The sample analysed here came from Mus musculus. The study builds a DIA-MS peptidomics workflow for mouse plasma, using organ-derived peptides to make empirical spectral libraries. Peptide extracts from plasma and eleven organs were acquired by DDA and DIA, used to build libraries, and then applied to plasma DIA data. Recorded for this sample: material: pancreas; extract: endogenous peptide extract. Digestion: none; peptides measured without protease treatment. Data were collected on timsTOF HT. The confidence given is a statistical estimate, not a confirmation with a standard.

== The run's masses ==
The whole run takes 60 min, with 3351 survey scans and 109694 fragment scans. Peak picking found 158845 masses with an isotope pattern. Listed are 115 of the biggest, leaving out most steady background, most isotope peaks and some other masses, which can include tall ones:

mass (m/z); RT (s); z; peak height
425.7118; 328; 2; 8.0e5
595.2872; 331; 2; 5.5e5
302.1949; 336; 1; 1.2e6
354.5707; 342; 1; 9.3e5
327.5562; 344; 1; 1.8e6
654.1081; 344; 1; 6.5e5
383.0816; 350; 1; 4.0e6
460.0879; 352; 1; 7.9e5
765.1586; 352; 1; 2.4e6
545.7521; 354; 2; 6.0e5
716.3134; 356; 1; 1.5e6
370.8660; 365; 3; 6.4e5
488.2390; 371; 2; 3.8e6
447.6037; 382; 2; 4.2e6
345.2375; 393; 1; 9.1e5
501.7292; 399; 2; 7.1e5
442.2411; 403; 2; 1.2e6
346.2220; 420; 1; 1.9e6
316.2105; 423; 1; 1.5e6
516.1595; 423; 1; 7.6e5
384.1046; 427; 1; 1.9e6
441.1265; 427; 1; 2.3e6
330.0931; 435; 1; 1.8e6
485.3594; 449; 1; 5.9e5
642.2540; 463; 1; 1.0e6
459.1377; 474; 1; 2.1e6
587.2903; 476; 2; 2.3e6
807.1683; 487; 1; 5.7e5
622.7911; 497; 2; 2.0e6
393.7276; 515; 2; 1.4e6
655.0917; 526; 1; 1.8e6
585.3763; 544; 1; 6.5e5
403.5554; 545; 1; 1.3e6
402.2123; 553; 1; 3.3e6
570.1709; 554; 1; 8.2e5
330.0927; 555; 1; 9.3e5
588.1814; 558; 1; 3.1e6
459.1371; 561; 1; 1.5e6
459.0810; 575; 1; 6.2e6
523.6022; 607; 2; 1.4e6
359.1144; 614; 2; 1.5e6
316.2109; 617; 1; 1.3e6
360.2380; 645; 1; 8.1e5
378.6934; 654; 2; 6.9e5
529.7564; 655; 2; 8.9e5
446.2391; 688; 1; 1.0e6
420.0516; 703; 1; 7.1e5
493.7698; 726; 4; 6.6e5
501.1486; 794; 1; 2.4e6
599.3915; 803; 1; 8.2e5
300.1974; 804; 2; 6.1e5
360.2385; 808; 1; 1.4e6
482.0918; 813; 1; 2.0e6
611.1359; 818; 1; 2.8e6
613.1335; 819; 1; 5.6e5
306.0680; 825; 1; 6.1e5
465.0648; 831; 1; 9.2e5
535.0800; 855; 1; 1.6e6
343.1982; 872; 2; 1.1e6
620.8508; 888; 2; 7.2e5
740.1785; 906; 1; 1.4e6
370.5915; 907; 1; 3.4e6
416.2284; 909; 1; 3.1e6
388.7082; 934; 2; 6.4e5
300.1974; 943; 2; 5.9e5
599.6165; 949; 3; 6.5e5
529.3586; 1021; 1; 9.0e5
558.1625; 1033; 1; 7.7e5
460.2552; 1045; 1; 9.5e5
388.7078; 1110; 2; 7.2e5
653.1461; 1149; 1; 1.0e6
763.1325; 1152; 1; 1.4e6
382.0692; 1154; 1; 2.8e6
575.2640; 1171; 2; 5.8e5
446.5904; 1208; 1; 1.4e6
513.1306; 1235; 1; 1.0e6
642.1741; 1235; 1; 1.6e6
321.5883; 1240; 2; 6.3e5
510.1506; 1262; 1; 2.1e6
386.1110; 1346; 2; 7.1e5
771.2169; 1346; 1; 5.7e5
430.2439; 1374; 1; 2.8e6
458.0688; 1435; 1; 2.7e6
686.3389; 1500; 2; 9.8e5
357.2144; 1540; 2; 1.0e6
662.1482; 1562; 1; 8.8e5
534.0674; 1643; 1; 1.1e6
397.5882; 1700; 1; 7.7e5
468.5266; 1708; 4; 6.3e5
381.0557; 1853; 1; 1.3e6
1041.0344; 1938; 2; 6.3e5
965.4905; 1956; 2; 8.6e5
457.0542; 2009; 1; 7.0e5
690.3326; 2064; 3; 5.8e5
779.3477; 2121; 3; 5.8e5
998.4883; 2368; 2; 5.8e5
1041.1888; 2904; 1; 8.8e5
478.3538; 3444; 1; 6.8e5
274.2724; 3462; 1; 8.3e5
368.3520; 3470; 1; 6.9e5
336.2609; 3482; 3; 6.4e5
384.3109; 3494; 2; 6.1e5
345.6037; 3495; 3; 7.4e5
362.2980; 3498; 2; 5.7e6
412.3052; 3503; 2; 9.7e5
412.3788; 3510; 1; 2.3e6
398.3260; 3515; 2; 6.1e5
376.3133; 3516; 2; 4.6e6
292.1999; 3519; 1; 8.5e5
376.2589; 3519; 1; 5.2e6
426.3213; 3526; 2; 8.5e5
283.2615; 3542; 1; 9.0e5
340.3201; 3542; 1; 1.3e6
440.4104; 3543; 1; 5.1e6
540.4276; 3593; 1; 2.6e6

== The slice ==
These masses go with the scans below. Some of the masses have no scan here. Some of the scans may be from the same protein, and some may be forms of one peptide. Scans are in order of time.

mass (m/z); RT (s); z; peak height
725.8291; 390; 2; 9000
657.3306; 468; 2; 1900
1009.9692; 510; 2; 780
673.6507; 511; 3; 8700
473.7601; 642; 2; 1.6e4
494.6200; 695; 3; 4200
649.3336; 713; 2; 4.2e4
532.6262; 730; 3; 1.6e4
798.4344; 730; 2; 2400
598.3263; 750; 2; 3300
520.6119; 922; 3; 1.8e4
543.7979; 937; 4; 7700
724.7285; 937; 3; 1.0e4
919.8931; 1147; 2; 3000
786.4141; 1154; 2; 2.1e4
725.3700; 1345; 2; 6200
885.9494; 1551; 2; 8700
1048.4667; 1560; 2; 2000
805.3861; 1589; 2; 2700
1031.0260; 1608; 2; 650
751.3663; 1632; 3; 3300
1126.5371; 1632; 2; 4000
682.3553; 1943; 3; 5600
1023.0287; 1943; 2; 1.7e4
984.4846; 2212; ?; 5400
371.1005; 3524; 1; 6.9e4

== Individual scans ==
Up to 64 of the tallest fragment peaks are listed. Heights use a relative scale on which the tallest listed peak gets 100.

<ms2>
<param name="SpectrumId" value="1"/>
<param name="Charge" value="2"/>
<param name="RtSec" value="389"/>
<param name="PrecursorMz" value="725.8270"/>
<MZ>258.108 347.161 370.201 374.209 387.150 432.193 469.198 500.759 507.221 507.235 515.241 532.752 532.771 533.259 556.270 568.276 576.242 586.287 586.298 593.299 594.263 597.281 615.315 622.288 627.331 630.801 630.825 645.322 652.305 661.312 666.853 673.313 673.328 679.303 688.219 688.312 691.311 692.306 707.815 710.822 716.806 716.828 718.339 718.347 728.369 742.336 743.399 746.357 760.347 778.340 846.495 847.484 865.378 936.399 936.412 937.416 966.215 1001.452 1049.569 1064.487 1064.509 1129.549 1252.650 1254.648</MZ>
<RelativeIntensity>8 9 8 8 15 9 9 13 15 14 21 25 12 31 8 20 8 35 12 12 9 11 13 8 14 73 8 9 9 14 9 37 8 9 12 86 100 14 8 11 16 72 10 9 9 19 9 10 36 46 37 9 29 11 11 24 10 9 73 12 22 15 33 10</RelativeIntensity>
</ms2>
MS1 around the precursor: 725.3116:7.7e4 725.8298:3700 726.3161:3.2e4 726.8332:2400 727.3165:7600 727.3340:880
Peak assignments:
m/z 507.221: y5+
m/z 594.263: y6+
m/z 691.311: y7+
m/z 778.340: y8+
m/z 865.378: y9+
m/z 936.412: y10+
m/z 1064.509: y11+
m/z 532.752: y11++
m/z 597.281: y12++
m/z 661.312: y13++
m/z 258.108: b2+
m/z 387.150: b3+
m/z 515.241: b4+
m/z 586.287: b5+
m/z 673.313: b6+
m/z 760.347: b7+
m/z 1001.452: b10+
m/z 1129.549: b11+
m/z 630.801: b12++
m/z 688.312: b13++
m/z 432.193: y4-H2O+
m/z 576.242: y6-H2O+
m/z 652.305: y13-H2O++
m/z 568.276: b5-H2O+
m/z 742.336: b7-H2O+
m/z 556.270: b11-H2O++
m/z 622.288: b12-NH3++
m/z 679.303: b13-H2O++
m/z 645.322: a6+
m/z 716.828: precursor-H2O++
m/z 533.259: y11++ 13C
Sequence: [Acetyl]-SQEKASSPSGKMDG
Chance of being right: 0.99
Protein: Threonine--tRNA ligase 1, cytoplasmic (Tars1, Q9D0R2)

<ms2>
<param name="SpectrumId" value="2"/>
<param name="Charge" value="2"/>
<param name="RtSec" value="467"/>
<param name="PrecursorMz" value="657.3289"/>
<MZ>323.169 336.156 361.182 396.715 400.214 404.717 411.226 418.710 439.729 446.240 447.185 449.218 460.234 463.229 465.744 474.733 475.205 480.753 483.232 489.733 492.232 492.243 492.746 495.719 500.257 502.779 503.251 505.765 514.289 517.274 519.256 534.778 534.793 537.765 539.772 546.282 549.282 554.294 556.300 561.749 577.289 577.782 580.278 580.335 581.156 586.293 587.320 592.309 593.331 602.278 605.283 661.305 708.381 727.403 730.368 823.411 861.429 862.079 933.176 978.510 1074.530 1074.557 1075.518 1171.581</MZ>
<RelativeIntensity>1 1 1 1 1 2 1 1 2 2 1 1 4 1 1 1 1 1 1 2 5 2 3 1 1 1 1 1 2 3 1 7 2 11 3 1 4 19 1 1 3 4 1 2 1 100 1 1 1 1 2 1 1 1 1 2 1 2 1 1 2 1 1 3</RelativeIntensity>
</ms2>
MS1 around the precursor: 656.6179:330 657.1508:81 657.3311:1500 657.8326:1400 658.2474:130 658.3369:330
Peak assignments:
m/z 336.156: y3+
m/z 592.309: y5+
m/z 1074.530: y9+
m/z 537.765: y9++
m/z 1171.581: y10+
m/z 586.293: y10++
m/z 978.510: b9+
m/z 447.185: y4-NH3+
m/z 505.765: y9-CH4SO++
m/z 554.294: y10-CH4SO++
m/z 577.289: y10-H2O++
m/z 577.782: y10-NH3++
m/z 480.753: b9-H2O++
m/z 323.169: int(PPQ)
Sequence: AAPPQEQKQM[Oxidation]LG
Chance of being right: 0.90
Protein: Polyadenylate-binding protein (Pabpc4, Q6PHQ9)

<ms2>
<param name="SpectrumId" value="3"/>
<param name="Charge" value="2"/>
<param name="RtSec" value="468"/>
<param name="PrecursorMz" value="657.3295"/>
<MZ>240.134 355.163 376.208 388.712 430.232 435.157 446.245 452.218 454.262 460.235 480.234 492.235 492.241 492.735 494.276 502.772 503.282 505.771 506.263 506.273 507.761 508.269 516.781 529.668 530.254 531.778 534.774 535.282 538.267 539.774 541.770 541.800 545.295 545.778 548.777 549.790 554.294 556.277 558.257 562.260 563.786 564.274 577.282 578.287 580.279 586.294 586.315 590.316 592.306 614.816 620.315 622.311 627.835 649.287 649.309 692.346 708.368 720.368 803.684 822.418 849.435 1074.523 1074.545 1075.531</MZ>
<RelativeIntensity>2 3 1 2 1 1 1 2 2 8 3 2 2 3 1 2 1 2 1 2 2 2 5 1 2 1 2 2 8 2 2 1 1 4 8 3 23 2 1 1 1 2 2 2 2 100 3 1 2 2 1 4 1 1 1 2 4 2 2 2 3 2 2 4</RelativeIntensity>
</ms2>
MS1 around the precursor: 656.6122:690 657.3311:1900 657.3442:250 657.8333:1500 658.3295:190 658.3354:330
Same precursor as scan 2 and at about the same time. Shared peaks include that scan's y5+, y9+ and y10++.
Peak assignments:
m/z 592.306: y5+
m/z 720.368: y6+
m/z 1074.523: y9+
m/z 586.294: y10++
m/z 240.134: b3+
m/z 480.234: y8-H2O++
m/z 554.294: y10-CH4SO++
m/z 577.282: y10-H2O++
m/z 355.163: int(PQE)
m/z 708.368: int(PPQEQK)
Sequence: AAPPQEQKQM[Oxidation]LG
Chance of being right: 0.90
Protein: Polyadenylate-binding protein (Pabpc4, Q6PHQ9)

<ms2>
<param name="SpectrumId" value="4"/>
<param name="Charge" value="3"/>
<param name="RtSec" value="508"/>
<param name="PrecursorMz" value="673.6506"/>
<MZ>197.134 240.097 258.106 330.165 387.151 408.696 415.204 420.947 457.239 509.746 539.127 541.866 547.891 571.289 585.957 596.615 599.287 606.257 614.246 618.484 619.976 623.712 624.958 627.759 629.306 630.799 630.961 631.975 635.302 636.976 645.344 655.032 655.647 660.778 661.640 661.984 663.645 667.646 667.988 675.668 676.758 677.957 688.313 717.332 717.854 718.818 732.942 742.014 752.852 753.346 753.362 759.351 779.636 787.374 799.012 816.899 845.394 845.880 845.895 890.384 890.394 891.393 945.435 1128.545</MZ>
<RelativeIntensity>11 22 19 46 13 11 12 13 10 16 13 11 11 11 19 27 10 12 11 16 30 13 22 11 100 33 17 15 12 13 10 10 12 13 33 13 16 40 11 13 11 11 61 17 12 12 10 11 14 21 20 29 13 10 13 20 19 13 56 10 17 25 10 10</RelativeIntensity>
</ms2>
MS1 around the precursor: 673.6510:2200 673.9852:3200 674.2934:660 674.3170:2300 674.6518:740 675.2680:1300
Relative to scan 1, the neutral mass is about 568.29 Da heavier. Recurring here: that scan's b2+, b3+, b12++ and b13++. Shifted by that mass, divided by the ion's charge: scan 1's y11++ to 816.899 (y16++ here), y13++ to 945.435 (y18++ here).
Peak assignments:
m/z 330.165: y3+
m/z 759.351: y7+
m/z 890.394: y8+
m/z 509.746: y9++
m/z 717.332: y14++
m/z 752.852: y15++
m/z 816.899: y16++
m/z 945.435: y18++
m/z 258.106: b2+
m/z 387.151: b3+
m/z 630.799: b12++
m/z 688.313: b13++
m/z 845.394: b16++
m/z 240.097: b2-H2O+
m/z 667.646: precursor-H2O+++
m/z 457.239: int(QEKA)
Sequence: [Acetyl]-SQEKASSPSGKMDGEKPVD
Chance of being right: 0.99
Protein: Threonine--tRNA ligase 1, cytoplasmic (Tars1, Q9D0R2)

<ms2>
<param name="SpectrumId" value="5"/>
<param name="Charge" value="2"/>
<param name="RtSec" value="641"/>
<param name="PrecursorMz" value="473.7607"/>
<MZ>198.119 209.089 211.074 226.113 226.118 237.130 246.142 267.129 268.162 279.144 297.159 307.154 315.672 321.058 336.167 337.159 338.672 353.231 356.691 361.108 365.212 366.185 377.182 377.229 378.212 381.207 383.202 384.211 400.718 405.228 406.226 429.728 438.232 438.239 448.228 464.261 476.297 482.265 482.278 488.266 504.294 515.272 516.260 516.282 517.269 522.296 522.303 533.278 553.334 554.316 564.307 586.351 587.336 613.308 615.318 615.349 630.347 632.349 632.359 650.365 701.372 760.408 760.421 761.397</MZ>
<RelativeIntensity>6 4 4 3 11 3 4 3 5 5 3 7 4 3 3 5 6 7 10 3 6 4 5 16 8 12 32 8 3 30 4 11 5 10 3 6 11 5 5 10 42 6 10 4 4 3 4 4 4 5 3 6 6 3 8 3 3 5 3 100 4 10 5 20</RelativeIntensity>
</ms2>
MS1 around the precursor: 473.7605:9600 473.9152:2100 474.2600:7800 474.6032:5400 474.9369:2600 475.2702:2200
Peak assignments:
m/z 246.142: y2+
m/z 383.202: y3+
m/z 482.278: y4+
m/z 650.365: y6+
m/z 438.239: y8++
m/z 297.159: b3+
m/z 564.307: b6+
m/z 701.372: b7+
m/z 400.718: b8++
m/z 464.261: y4-H2O+
m/z 761.397: y7-NH3+
m/z 381.207: y7-NH3++
m/z 429.728: y8-NH3++
m/z 279.144: b3-H2O+
m/z 377.182: b4-NH3+
m/z 448.228: b5-NH3+
m/z 504.294: int(PAVHV)
Sequence: APQPAVHVQ
Chance of being right: 0.99
Protein: Polyadenylate-binding protein (Pabpc4, Q6PHQ9)

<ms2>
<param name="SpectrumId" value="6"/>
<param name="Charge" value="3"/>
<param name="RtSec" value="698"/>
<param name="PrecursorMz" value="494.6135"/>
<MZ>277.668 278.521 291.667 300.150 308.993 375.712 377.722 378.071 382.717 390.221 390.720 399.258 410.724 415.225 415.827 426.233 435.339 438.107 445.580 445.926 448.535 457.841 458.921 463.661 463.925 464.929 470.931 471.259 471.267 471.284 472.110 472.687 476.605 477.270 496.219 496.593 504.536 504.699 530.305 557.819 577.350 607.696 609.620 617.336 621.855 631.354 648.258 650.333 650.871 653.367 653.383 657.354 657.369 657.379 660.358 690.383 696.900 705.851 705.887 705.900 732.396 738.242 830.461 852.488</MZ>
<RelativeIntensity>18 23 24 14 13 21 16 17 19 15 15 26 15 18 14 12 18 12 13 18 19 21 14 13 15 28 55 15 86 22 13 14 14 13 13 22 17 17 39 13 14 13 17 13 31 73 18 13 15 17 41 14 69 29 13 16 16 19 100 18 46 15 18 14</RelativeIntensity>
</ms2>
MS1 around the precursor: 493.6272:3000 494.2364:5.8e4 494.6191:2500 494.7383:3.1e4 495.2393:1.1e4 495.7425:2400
Peak assignments:
m/z 530.305: y5+
m/z 631.354: y6+
m/z 732.396: y7+
m/z 415.225: y8++
m/z 621.855: y12++
m/z 657.369: y13++
m/z 705.900: y14++
m/z 470.931: y14+++
m/z 653.367: b7+
m/z 375.712: b8++
m/z 426.233: b9++
m/z 696.900: y14-H2O++
m/z 471.267: y14+++ 13C
Sequence: APASRGLPTTAQRVG
Chance of being right: 0.99
Protein: Polyadenylate-binding protein (Pabpc4, Q6PHQ9)

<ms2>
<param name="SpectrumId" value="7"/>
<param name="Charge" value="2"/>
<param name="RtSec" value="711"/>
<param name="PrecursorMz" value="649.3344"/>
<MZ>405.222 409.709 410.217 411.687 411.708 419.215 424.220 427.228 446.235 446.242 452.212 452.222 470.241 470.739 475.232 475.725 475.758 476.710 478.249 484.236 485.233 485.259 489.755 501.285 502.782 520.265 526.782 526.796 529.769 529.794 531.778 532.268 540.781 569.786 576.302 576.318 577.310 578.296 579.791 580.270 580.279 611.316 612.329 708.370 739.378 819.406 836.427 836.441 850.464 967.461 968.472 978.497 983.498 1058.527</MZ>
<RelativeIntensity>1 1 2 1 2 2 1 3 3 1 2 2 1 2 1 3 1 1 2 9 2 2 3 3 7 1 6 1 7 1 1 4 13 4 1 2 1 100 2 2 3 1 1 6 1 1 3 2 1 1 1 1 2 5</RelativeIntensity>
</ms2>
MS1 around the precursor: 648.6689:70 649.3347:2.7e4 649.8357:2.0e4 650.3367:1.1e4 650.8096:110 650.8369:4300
Against scan 2, the neutral mass is about 15.99 Da lighter. Shared peaks include scan 2's b9+. Shifted by that mass, divided by the ion's charge: scan 2's y5+ to 576.318, y9+ to 1058.527, y9++ to 529.769, y10++ to 578.296.
Peak assignments:
m/z 576.318: y5+
m/z 1058.527: y9+
m/z 529.769: y9++
m/z 578.296: y10++
m/z 978.497: b9+
m/z 489.755: b9++
m/z 569.786: y10-NH3++
m/z 452.212: int(PPQE)
m/z 501.285: int(KQML)
m/z 580.270: int(PPQEQ)
m/z 611.316: int(PQEQK)
m/z 708.370: int(PPQEQK)
m/z 739.378: int(PQEQKQ)
Sequence: AAPPQEQKQMLG
Chance of being right: 0.90
Protein: Polyadenylate-binding protein (Pabpc4, Q6PHQ9)

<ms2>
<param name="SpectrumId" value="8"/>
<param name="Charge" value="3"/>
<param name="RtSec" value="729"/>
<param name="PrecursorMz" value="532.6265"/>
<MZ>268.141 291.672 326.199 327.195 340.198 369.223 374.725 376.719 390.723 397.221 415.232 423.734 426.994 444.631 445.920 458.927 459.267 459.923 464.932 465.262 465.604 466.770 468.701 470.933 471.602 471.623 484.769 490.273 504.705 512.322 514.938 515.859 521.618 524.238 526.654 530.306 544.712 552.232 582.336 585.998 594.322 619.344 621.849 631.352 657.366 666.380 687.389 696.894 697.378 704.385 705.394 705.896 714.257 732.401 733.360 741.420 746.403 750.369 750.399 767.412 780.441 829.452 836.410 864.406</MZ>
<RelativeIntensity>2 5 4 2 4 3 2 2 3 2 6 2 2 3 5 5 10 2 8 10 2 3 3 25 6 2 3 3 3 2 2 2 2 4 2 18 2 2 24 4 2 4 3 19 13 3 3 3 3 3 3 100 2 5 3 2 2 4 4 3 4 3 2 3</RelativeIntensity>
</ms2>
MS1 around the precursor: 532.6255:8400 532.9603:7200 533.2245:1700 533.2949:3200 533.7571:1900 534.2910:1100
Against scan 6, this peptide measures about 114.04 Da heavier. Shared peaks include scan 6's y5+, y6+, y7+, y8++, y12++, y13++, y14++ and y14+++. Moved by the same mass: scan 6's b7+ to 767.412 (b8+ here).
Peak assignments:
m/z 459.267: y4+
m/z 530.306: y5+
m/z 631.352: y6+
m/z 732.401: y7+
m/z 829.452: y8+
m/z 415.232: y8++
m/z 621.849: y12++
m/z 657.366: y13++
m/z 705.896: y14++
m/z 470.933: y14+++
m/z 741.420: y15++
m/z 767.412: b8+
m/z 696.894: y14-H2O++
m/z 697.378: y14-NH3++
m/z 750.399: b8-NH3+
m/z 423.734: b9-H2O++
m/z 582.336: int(PASRGL)
Sequence: NAPASRGLPTTAQRVG
Chance of being right: 0.99
Protein: Polyadenylate-binding protein (Pabpc4, Q6PHQ9)

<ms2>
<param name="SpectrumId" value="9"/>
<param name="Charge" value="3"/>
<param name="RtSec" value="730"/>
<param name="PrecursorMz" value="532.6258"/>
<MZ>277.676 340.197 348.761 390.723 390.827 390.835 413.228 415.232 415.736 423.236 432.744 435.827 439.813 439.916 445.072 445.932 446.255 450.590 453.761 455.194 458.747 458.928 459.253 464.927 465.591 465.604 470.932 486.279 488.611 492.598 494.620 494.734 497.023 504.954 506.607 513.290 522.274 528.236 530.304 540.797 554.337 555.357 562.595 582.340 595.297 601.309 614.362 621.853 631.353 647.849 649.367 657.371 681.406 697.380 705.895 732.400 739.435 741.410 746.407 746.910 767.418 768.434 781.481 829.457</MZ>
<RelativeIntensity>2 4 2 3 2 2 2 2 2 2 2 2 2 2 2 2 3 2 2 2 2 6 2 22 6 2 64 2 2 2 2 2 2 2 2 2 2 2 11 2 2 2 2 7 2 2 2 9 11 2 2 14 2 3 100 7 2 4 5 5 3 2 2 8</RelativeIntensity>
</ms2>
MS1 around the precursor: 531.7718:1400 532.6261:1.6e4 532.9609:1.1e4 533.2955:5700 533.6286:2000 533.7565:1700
The same precursor as scan 8 and at about the same time. Recurring here: that scan's y7+, y8+, y8++, y12++, y13++, y14++, y14+++ and y15++.
Peak assignments:
m/z 530.304: y5+
m/z 631.353: y6+
m/z 732.400: y7+
m/z 829.457: y8+
m/z 415.232: y8++
m/z 621.853: y12++
m/z 657.371: y13++
m/z 705.895: y14++
m/z 470.932: y14+++
m/z 741.410: y15++
m/z 767.418: b8+
m/z 432.744: b9++
m/z 697.380: y14-NH3++
m/z 582.340: int(PASRGL)
Sequence: NAPASRGLPTTAQRVG
Chance of being right: 0.99
Protein: Polyadenylate-binding protein (Pabpc4, Q6PHQ9)

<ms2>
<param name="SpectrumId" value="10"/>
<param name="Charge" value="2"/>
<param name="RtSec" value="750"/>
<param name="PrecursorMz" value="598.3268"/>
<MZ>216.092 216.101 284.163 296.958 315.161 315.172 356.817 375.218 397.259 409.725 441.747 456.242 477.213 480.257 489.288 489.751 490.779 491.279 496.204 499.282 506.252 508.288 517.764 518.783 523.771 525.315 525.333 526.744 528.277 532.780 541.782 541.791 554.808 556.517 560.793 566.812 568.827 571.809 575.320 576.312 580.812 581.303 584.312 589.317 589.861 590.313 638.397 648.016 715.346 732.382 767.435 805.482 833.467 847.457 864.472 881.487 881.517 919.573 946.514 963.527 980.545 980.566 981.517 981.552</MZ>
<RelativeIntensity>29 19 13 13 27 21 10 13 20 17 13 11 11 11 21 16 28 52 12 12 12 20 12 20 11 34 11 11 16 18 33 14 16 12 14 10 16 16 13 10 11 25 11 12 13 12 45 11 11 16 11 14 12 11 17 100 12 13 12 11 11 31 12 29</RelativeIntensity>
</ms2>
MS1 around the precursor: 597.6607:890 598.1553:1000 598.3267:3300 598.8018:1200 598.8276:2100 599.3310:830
Peak assignments:
m/z 397.259: y3+
m/z 525.315: y4+
m/z 638.397: y5+
m/z 767.435: y6+
m/z 881.487: y7+
m/z 980.545: y8+
m/z 490.779: y8++
m/z 554.808: y9++
m/z 216.101: b2+
m/z 315.161: b3+
m/z 532.780: b9++
m/z 508.288: y4-NH3+
m/z 375.218: y6-H2O++
m/z 864.472: y7-NH3+
m/z 963.527: y8-NH3+
m/z 523.771: b9-H2O++
m/z 589.317: precursor-H2O++
m/z 456.242: int(VNEI)
Sequence: SQVNEIQKHI
Chance of being right: 0.99
Protein: Keratin, type I cytoskeletal 23 (Krt23, Q99PS0) (or a close relative), a common contaminant

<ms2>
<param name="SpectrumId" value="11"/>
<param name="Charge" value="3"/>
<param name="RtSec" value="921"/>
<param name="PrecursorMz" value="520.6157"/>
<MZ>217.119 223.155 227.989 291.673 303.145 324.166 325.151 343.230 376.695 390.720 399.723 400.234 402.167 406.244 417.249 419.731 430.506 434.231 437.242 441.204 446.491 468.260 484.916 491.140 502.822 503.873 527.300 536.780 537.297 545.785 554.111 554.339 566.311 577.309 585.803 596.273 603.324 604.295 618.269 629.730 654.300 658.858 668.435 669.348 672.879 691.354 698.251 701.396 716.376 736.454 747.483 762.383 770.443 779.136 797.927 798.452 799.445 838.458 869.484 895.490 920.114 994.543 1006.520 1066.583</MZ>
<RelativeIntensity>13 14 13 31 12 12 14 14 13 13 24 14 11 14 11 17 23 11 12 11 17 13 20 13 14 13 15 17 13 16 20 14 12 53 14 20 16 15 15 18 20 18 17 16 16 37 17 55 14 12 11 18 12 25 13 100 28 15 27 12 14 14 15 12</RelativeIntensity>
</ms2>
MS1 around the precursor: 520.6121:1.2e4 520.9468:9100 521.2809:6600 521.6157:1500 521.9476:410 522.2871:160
Peak assignments:
m/z 217.119: y2+
m/z 701.396: y7+
m/z 798.452: y8+
m/z 399.723: y8++
m/z 869.484: y9+
m/z 577.309: b6+
m/z 691.354: b7+
m/z 762.383: b8+
m/z 390.720: y8-H2O++
m/z 223.155: a2+
Sequence: HLAPTGNAPASRGLPT
Chance of being right: 0.90
Protein: Polyadenylate-binding protein (Pabpc4, Q6PHQ9)

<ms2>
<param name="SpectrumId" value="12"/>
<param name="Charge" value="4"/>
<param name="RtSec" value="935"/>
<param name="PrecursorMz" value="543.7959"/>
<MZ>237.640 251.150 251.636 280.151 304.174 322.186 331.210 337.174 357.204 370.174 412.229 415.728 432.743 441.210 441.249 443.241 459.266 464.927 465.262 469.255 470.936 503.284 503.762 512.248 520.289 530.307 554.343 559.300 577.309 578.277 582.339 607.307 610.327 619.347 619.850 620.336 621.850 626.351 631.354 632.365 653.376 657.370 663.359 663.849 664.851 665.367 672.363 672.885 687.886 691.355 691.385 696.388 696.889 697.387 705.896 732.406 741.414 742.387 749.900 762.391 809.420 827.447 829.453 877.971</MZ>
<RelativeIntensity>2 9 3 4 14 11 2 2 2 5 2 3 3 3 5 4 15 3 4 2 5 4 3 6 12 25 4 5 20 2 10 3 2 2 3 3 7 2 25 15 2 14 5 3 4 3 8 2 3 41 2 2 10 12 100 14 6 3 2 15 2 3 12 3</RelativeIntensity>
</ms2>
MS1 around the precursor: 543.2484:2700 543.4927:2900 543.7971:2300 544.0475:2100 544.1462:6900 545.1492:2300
Compared with scan 8, the neutral mass is about 576.30 Da heavier. Recurring here: scan 8's y6+, y7+, y8+, y12++, y13++, y14++, y14+++ and y15++.
Peak assignments:
m/z 331.210: y3+
m/z 459.266: y4+
m/z 530.307: y5+
m/z 631.354: y6+
m/z 732.406: y7+
m/z 829.453: y8+
m/z 621.850: y12++
m/z 657.370: y13++
m/z 705.896: y14++
m/z 470.936: y14+++
m/z 741.414: y15++
m/z 251.150: b2+
m/z 322.186: b3+
m/z 520.289: b5+
m/z 577.309: b6+
m/z 691.355: b7+
m/z 762.391: b8+
m/z 672.363: b14++
m/z 696.889: y14-H2O++
m/z 697.387: y14-NH3++
m/z 304.174: b3-H2O+
m/z 559.300: b6-H2O+
m/z 280.151: b6-H2O++
m/z 337.174: b7-H2O++
m/z 607.307: b13-NH3++
m/z 663.359: b14-H2O++
m/z 663.849: b14-NH3++
m/z 370.174: int(PTGN)
m/z 412.229: int(PASR)
m/z 441.210: int(PTGNA)
m/z 469.255: int(PASRG)
m/z 582.339: int(PASRGL)
Sequence: HLAPTGNAPASRGLPTTAQRVG
Chance of being right: 0.99
Protein: Polyadenylate-binding protein (Pabpc4, Q6PHQ9)

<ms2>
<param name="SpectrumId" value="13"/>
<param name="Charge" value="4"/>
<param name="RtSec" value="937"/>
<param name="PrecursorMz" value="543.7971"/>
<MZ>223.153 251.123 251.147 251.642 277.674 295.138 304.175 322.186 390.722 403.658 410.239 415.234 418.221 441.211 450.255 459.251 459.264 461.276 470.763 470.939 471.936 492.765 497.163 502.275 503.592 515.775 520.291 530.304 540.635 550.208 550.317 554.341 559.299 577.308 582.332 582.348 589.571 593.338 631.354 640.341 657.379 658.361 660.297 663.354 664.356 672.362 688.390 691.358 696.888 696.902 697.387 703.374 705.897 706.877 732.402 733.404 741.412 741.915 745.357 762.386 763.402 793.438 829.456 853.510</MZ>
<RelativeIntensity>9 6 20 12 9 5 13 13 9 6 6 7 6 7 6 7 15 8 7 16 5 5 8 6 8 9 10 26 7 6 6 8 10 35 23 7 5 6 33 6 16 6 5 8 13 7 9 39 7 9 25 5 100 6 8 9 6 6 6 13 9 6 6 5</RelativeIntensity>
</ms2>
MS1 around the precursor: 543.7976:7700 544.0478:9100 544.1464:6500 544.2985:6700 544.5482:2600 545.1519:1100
The same precursor as scan 12 and at about the same time. Shared peaks include scan 12's y5+, y6+, y7+, y8+, y13++, y14++, y14+++ and y15++.
Peak assignments:
m/z 459.264: y4+
m/z 530.304: y5+
m/z 631.354: y6+
m/z 732.402: y7+
m/z 829.456: y8+
m/z 415.234: y8++
m/z 657.379: y13++
m/z 705.897: y14++
m/z 470.939: y14+++
m/z 741.412: y15++
m/z 251.147: b2+
m/z 322.186: b3+
m/z 520.291: b5+
m/z 577.308: b6+
m/z 691.358: b7+
m/z 762.386: b8+
m/z 672.362: b14++
m/z 696.888: y14-H2O++
m/z 697.387: y14-NH3++
m/z 304.175: b3-H2O+
m/z 502.275: b5-H2O+
m/z 251.642: b5-H2O++
m/z 559.299: b6-H2O+
m/z 745.357: b8-NH3+
m/z 663.354: b14-H2O++
m/z 223.153: a2+
m/z 441.211: int(PTGNA)
m/z 741.915: y15++ 13C
Sequence: HLAPTGNAPASRGLPTTAQRVG
Chance of being right: 0.99
Protein: Polyadenylate-binding protein (Pabpc4, Q6PHQ9)

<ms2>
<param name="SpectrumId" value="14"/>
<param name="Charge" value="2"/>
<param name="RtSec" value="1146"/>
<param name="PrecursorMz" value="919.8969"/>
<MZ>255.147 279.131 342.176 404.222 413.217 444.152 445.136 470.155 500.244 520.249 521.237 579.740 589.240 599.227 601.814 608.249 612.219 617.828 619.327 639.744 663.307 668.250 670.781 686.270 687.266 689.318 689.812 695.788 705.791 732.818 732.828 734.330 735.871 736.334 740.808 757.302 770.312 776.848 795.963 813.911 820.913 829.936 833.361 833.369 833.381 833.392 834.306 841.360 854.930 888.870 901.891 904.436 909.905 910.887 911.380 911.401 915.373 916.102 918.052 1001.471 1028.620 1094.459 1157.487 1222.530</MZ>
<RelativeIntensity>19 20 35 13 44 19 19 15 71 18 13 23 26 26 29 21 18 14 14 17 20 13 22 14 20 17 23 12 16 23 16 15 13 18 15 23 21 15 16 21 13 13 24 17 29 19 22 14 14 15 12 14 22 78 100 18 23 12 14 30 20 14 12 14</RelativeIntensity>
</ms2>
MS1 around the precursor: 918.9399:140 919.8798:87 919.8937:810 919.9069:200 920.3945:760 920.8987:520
Peak assignments:
m/z 255.147: y2+
m/z 342.176: y3+
m/z 413.217: y4+
m/z 500.244: y5+
m/z 663.307: y6+
m/z 689.318: y12++
m/z 732.828: y13++
m/z 833.369: y15++
m/z 599.227: b5+
m/z 686.270: b6+
m/z 1222.530: y11-H2O+
m/z 444.152: b4-H2O+
m/z 445.136: b4-NH3+
m/z 668.250: b6-H2O+
m/z 579.740: b10-H2O++
m/z 740.808: b13-NH3++
m/z 833.361: b15-H2O++
m/z 910.887: precursor-H2O++
m/z 911.380: precursor-NH3++
Sequence: [Acetyl]-MNSSHSFNQTYSASVH
Chance of being right: 0.99
Protein: Keratin, type I cytoskeletal 23 (Krt23, Q99PS0) (or a close relative), a common contaminant

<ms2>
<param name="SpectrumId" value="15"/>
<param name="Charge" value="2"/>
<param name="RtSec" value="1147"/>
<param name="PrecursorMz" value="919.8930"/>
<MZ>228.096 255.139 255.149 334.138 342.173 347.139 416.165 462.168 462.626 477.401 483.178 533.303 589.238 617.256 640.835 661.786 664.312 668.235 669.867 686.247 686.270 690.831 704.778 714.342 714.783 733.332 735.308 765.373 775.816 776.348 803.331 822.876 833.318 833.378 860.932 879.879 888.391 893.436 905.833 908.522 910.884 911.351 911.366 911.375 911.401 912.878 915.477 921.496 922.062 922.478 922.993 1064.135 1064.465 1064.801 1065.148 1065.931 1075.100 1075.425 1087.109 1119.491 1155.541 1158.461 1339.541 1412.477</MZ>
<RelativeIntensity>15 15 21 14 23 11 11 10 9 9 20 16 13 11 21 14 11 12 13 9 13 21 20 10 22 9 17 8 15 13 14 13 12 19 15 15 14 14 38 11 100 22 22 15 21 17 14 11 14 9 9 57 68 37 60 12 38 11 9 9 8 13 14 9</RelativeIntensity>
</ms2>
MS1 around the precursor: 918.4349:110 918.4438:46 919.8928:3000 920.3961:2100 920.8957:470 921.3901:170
The same precursor as scan 14 and at about the same time. Recurring here: that scan's y2+, y3+ and y15++.
Peak assignments:
m/z 255.149: y2+
m/z 342.173: y3+
m/z 776.348: y14++
m/z 833.378: y15++
m/z 462.168: b4+
m/z 686.247: b6+
m/z 833.318: b7+
m/z 1075.425: b9+
m/z 1339.541: b11+
m/z 668.235: b6-H2O+
m/z 1158.461: b10-H2O+
m/z 704.778: b12-H2O++
m/z 347.139: a3+
m/z 910.884: precursor-H2O++
m/z 911.375: precursor-NH3++
Sequence: [Acetyl]-MNSSHSFNQTYSASVH
Chance of being right: 0.99
Protein: Keratin, type I cytoskeletal 23 (Krt23, Q99PS0) (or a close relative), a common contaminant

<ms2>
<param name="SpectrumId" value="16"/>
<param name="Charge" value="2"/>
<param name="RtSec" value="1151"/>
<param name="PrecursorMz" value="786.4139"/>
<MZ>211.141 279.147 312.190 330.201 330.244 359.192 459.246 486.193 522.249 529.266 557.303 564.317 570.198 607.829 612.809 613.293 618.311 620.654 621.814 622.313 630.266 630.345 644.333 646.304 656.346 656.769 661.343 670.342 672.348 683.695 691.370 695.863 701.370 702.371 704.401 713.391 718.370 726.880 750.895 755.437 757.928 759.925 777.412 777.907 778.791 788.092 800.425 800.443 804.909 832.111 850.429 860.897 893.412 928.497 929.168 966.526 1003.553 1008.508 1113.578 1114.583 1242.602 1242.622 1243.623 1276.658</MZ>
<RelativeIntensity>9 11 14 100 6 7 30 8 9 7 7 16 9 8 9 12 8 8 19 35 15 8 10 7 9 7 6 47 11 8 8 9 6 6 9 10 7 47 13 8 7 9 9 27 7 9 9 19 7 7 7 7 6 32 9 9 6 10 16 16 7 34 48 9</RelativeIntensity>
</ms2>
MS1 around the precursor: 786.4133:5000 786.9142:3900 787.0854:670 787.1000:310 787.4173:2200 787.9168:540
Against scan 5, the neutral mass is about 625.31 Da heavier. Shared peaks include that scan's b6+ and b7+. Shifted by that mass, divided by the ion's charge: scan 5's y3+ to 1008.508 (y9+ here), y8++ to 750.895 (y14++ here).
Peak assignments:
m/z 330.201: y3+
m/z 459.246: y4+
m/z 644.333: y6+
m/z 1008.508: y9+
m/z 702.371: y13++
m/z 750.895: y14++
m/z 564.317: b6+
m/z 701.370: b7+
m/z 800.443: b8+
m/z 928.497: b9+
m/z 1113.578: b11+
m/z 557.303: b11++
m/z 1242.622: b12+
m/z 621.814: b12++
m/z 670.342: b13++
m/z 726.880: b14++
m/z 312.190: y3-H2O+
m/z 279.147: b3-H2O+
m/z 612.809: b12-H2O++
m/z 613.293: b12-NH3++
m/z 661.343: b13-H2O++
m/z 718.370: b14-NH3++
m/z 777.412: precursor-H2O++
m/z 777.907: precursor-NH3++
m/z 1114.583: b11+ 13C
m/z 1243.623: b12+ 13C
Sequence: APQPAVHVQGQEPLT
Chance of being right: 0.99
Protein: Polyadenylate-binding protein (Pabpc4, Q6PHQ9)

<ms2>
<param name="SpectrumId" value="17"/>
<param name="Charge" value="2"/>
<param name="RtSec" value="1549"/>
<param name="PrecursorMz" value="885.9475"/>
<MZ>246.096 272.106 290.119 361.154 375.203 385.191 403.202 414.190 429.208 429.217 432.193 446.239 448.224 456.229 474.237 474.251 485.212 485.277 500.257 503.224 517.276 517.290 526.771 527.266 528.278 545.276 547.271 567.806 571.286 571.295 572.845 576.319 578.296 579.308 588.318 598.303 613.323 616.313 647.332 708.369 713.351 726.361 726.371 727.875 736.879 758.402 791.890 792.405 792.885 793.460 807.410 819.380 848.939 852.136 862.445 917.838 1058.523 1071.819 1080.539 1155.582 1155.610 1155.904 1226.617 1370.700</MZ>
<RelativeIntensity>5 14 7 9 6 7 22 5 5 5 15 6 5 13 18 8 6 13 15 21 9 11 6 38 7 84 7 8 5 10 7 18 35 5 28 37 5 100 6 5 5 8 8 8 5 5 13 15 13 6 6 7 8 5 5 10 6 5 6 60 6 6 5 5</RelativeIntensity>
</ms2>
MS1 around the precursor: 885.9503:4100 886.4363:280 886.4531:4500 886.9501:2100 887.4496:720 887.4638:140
Relative to scan 7, the neutral mass is about 473.23 Da heavier. Recurring here: that scan's y5+, y9+ and y10++. Moved by the same mass, divided by the ion's charge: that scan's b9++ to 726.371 (b14++ here).
Peak assignments:
m/z 448.224: y4+
m/z 576.319: y5+
m/z 1058.523: y9+
m/z 1155.582: y10+
m/z 578.296: y10++
m/z 1226.617: y11+
m/z 290.119: b3+
m/z 403.202: b4+
m/z 474.237: b5+
m/z 545.276: b6+
m/z 616.313: b7+
m/z 726.371: b14++
m/z 791.890: b15++
m/z 272.106: b3-H2O+
m/z 385.191: b4-H2O+
m/z 456.229: b5-H2O+
m/z 527.266: b6-H2O+
m/z 598.303: b7-H2O+
m/z 792.405: b9-H2O+
m/z 588.318: a7+
m/z 708.369: int(PPQEQK)
Sequence: ASMLAAAPPQEQKQMLG
Chance of being right: 0.99
Protein: Polyadenylate-binding protein (Pabpc4, Q6PHQ9)

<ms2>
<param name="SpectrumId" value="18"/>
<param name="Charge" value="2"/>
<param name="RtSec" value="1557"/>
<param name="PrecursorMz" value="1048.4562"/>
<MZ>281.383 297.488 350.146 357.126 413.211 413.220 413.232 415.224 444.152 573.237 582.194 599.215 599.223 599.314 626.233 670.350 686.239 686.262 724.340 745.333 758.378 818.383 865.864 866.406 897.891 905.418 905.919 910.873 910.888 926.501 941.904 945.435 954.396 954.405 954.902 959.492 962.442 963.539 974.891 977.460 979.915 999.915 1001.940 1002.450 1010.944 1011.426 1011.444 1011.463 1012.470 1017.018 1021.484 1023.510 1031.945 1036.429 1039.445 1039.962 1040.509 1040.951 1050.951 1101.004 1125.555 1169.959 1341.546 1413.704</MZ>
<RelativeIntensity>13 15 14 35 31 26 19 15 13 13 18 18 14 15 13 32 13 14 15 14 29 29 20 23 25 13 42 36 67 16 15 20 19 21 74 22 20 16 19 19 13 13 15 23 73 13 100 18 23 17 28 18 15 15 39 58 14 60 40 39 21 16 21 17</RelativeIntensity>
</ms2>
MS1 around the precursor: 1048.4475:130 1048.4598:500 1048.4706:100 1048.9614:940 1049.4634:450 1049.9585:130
Against scan 14, the neutral mass is about 257.12 Da heavier. Shared peaks include scan 14's b5+ and b6+. Shifted by that mass: scan 14's y4+ to 670.350 (y7+ here).
Peak assignments:
m/z 413.211: y4+
m/z 599.314: y6+
m/z 670.350: y7+
m/z 1021.484: y10+
m/z 599.223: b5+
m/z 686.262: b6+
m/z 910.888: b16++
m/z 954.405: b17++
m/z 1010.944: b18++
m/z 357.126: b3-H2O+
m/z 444.152: b4-H2O+
m/z 582.194: b5-NH3+
m/z 1001.940: b18-H2O++
m/z 1002.450: b18-NH3++
m/z 1039.445: precursor-H2O++
m/z 1039.962: precursor-NH3++
m/z 1011.444: b18++ 13C
Sequence: [Acetyl]-MNSSHSFNQTYSASVHSLG
Chance of being right: 0.99
Protein: Keratin, type I cytoskeletal 23 (Krt23, Q99PS0) (or a close relative), a common contaminant

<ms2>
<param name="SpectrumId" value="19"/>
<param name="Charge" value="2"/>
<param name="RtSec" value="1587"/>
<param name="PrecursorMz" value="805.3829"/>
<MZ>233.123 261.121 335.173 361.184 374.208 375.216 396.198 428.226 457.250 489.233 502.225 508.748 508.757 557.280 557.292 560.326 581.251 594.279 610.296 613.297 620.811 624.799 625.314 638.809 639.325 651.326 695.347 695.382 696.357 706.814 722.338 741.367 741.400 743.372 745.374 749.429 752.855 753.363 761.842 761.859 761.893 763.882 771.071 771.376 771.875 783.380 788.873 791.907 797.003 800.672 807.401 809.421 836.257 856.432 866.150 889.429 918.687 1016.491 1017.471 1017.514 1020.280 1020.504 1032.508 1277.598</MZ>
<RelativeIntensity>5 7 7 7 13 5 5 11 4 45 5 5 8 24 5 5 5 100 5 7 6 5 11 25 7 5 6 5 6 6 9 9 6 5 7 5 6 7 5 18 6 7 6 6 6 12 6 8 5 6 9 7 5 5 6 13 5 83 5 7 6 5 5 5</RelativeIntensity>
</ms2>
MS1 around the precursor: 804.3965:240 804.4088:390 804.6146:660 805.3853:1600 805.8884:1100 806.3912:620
Peak assignments:
m/z 594.279: y5+
m/z 722.338: y6+
m/z 428.226: b4+
m/z 613.297: b7+
m/z 741.367: b9+
m/z 1016.491: b11+
m/z 508.748: b11++
m/z 557.280: b12++
m/z 638.809: b13++
m/z 695.347: b14++
m/z 752.855: b15++
m/z 374.208: int(PYL)
m/z 489.233: int(PYLD)
m/z 753.363: b15++ 13C
Sequence: RVGDGAGGAFQPYLDS
Chance of being right: 0.99
Protein: Signal recognition particle receptor subunit beta (Srprb, P47758)

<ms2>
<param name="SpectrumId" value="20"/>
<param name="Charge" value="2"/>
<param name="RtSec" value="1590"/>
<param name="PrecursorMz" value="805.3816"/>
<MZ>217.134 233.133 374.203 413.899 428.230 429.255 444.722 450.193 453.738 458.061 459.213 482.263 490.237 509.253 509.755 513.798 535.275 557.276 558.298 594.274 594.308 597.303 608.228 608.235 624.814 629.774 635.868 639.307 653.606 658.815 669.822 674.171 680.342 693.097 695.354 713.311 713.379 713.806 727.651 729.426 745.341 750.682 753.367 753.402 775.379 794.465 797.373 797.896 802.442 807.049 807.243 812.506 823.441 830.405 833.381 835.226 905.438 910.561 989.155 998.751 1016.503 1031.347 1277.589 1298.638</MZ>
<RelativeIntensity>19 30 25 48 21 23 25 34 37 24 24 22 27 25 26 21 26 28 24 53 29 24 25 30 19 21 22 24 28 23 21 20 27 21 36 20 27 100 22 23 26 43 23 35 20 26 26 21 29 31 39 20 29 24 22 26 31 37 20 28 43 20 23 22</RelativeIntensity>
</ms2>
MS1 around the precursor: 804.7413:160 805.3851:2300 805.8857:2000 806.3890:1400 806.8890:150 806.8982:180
Same precursor as scan 19 and at about the same time. The peaks in common include that scan's b4+, b11+, b12++, b14++ and y5+.
Peak assignments:
m/z 594.274: y5+
m/z 428.230: b4+
m/z 444.722: b10++
m/z 1016.503: b11+
m/z 557.276: b12++
m/z 695.354: b14++
Sequence: RVGDGAGGAFQPYLDS
Chance of being right: 0.90
Protein: Signal recognition particle receptor subunit beta (Srprb, P47758)

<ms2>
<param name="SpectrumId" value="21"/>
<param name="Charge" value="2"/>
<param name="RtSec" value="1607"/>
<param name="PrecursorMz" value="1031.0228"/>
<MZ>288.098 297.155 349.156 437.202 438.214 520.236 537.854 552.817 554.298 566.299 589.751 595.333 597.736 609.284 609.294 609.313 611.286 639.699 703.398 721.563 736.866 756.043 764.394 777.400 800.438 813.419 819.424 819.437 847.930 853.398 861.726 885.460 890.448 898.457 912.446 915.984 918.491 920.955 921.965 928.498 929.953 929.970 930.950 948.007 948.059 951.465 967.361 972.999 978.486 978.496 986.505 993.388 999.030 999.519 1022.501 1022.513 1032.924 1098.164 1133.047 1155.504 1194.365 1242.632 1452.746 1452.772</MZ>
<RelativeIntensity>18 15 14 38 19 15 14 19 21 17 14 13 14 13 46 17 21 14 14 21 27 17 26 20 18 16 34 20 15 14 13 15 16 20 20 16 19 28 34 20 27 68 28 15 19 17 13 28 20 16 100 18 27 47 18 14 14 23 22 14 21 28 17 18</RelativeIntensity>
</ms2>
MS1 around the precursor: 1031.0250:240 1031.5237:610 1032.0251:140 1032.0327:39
Compared with scan 16, the neutral mass is about 489.22 Da heavier. The peaks in common include that scan's b8+, b9+ and b12+. Moved by the same mass: scan 16's y3+ to 819.424 (y8+ here).
Peak assignments:
m/z 437.202: y4+
m/z 609.294: y6+
m/z 819.424: y8+
m/z 297.155: b3+
m/z 800.438: b8+
m/z 928.498: b9+
m/z 1242.632: b12+
m/z 1452.772: b14+
m/z 777.400: b15++
m/z 929.953: b18++
m/z 986.505: b19++
m/z 847.930: b17-NH3++
m/z 920.955: b18-H2O++
m/z 999.030: precursor-CH4SO++
m/z 1022.513: precursor-NH3++
Sequence: APQPAVHVQGQEPLTASM[Oxidation]LA
Chance of being right: 0.90
Protein: Polyadenylate-binding protein (Pabpc4, Q6PHQ9)

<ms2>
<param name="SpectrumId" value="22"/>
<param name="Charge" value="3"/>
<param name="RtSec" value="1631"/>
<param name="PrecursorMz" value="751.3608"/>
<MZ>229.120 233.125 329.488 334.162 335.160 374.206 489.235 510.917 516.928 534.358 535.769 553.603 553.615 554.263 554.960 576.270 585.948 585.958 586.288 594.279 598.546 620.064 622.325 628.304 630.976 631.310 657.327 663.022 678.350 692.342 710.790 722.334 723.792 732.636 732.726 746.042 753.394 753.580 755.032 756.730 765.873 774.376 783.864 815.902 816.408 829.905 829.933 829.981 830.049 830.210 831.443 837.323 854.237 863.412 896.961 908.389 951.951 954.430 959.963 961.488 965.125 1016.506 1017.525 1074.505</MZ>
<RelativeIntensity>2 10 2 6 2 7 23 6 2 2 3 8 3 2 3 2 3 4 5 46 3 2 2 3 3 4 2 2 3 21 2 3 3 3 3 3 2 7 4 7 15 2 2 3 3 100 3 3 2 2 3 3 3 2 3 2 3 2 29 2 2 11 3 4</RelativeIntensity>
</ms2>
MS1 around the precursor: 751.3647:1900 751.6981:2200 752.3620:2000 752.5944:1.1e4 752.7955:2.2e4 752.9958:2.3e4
Compared with scan 19, the neutral mass is about 642.31 Da heavier. The peaks in common include that scan's y5+ and y6+. Moved by the same mass, divided by the ion's charge: that scan's b11++ to 829.905 (b17++ here), b13++ to 959.963 (b19++ here), b14++ to 1016.506 (b20++ here).
Peak assignments:
m/z 334.162: y3+
m/z 594.279: y5+
m/z 722.334: y6+
m/z 535.769: b10++
m/z 628.304: b13++
m/z 692.342: b15++
m/z 765.873: b16++
m/z 829.905: b17++
m/z 959.963: b19++
m/z 1016.506: b20++
m/z 576.270: y5-H2O+
m/z 229.120: int(LD)
m/z 374.206: int(PYL)
m/z 489.235: int(PYLD)
Sequence: [Acetyl]-ASANTRRVGDGAGGAFQPYLDS
Chance of being right: 0.90
Protein: Signal recognition particle receptor subunit beta (Srprb, P47758)

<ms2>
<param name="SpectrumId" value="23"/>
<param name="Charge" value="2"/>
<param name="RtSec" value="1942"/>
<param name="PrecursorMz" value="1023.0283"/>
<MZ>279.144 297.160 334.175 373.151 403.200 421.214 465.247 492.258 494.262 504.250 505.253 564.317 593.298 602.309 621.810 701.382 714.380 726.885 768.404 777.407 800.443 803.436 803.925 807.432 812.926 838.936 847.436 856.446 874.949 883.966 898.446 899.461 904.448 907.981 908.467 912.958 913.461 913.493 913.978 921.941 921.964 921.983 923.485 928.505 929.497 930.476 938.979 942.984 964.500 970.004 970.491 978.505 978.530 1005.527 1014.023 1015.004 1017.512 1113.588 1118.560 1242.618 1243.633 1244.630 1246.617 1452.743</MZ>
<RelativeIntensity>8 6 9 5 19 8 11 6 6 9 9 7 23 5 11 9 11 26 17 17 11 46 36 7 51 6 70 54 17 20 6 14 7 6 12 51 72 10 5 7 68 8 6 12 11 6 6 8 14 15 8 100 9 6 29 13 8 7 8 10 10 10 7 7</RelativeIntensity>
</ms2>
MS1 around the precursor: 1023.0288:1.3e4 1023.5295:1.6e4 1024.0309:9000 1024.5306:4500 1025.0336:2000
Compared with scan 21, the neutral mass is about 15.99 Da lighter. The peaks in common include scan 21's b3+, b8+, b9+, b12+, b14+ and b15++. Moved by the same mass, divided by the ion's charge: that scan's b18++ to 921.964, b19++ to 978.505, y4+ to 421.214, y6+ to 593.298, y8+ to 803.436.
Peak assignments:
m/z 334.175: y3+
m/z 421.214: y4+
m/z 492.258: y5+
m/z 593.298: y6+
m/z 803.436: y8+
m/z 874.949: y17++
m/z 938.979: y18++
m/z 297.160: b3+
m/z 465.247: b5+
m/z 564.317: b6+
m/z 701.382: b7+
m/z 800.443: b8+
m/z 928.505: b9+
m/z 1113.588: b11+
m/z 1242.618: b12+
m/z 621.810: b12++
m/z 1452.743: b14+
m/z 726.885: b14++
m/z 777.407: b15++
m/z 812.926: b16++
m/z 856.446: b17++
m/z 921.964: b18++
m/z 978.505: b19++
m/z 403.200: y4-H2O+
m/z 930.476: y18-NH3++
m/z 279.144: b3-H2O+
m/z 768.404: b15-H2O++
m/z 803.925: b16-H2O++
m/z 847.436: b17-H2O++
m/z 912.958: b18-H2O++
m/z 913.461: b18-NH3++
m/z 970.004: b19-NH3++
m/z 1014.023: precursor-H2O++
m/z 1243.633: b12+ 13C
m/z 1244.630: b12+ 13C2
Sequence: APQPAVHVQGQEPLTASMLA
Chance of being right: 0.99
Protein: Polyadenylate-binding protein (Pabpc4, Q6PHQ9)

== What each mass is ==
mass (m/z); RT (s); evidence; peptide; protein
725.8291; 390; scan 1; [Acetyl]-SQEKASSPSGKMDG; Tars1
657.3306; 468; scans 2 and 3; AAPPQEQKQM[Oxidation]LG; Pabpc4
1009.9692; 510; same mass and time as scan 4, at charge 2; [Acetyl]-SQEKASSPSGKMDGEKPVD; Tars1
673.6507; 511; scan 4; [Acetyl]-SQEKASSPSGKMDGEKPVD; Tars1
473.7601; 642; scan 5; APQPAVHVQ; Pabpc4
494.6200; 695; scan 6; APASRGLPTTAQRVG; Pabpc4
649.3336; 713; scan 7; AAPPQEQKQMLG; Pabpc4
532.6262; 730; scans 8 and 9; NAPASRGLPTTAQRVG; Pabpc4
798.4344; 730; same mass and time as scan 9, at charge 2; NAPASRGLPTTAQRVG; Pabpc4
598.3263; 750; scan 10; SQVNEIQKHI; Krt23 (or a close relative), a contaminant
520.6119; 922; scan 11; HLAPTGNAPASRGLPT; Pabpc4
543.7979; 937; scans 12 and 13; HLAPTGNAPASRGLPTTAQRVG; Pabpc4
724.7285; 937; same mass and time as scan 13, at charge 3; HLAPTGNAPASRGLPTTAQRVG; Pabpc4
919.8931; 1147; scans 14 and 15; [Acetyl]-MNSSHSFNQTYSASVH; Krt23 (or a close relative), a contaminant
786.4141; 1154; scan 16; APQPAVHVQGQEPLT; Pabpc4
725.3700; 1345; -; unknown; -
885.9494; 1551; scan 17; ASMLAAAPPQEQKQMLG; Pabpc4
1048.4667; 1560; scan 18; [Acetyl]-MNSSHSFNQTYSASVHSLG; Krt23 (or a close relative), a contaminant
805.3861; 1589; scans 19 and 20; RVGDGAGGAFQPYLDS; Srprb
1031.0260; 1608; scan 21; APQPAVHVQGQEPLTASM[Oxidation]LA; Pabpc4
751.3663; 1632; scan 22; [Acetyl]-ASANTRRVGDGAGGAFQPYLDS; Srprb
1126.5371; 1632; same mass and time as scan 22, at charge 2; [Acetyl]-ASANTRRVGDGAGGAFQPYLDS; Srprb
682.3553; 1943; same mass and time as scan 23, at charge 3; APQPAVHVQGQEPLTASMLA; Pabpc4
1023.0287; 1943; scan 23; APQPAVHVQGQEPLTASMLA; Pabpc4
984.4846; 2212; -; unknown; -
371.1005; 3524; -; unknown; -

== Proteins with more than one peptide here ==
- Scans 1 and 4: 2 peptides of Threonine--tRNA ligase 1, cytoplasmic (Tars1, Q9D0R2). These scans cover residues 2-20 of its 722 residues.
- Scans 2, 3, 5, 6, 7, 8, 9, 11, 12, 13, 16, 17, 21 and 23: 9 peptides of Polyadenylate-binding protein (Pabpc4, Q6PHQ9). These scans cover residues 464-485 and 557-588 of its 660 residues.
- Scans 10, 14, 15 and 18: 3 peptides of Keratin, type I cytoskeletal 23 (Krt23, Q99PS0), a common contaminant. These scans cover residues 1-19 and 413-422 of its 422 residues.
- Scans 19, 20 and 22: 2 peptides of Signal recognition particle receptor subunit beta (Srprb, P47758). These scans cover residues 2-23 of its 269 residues.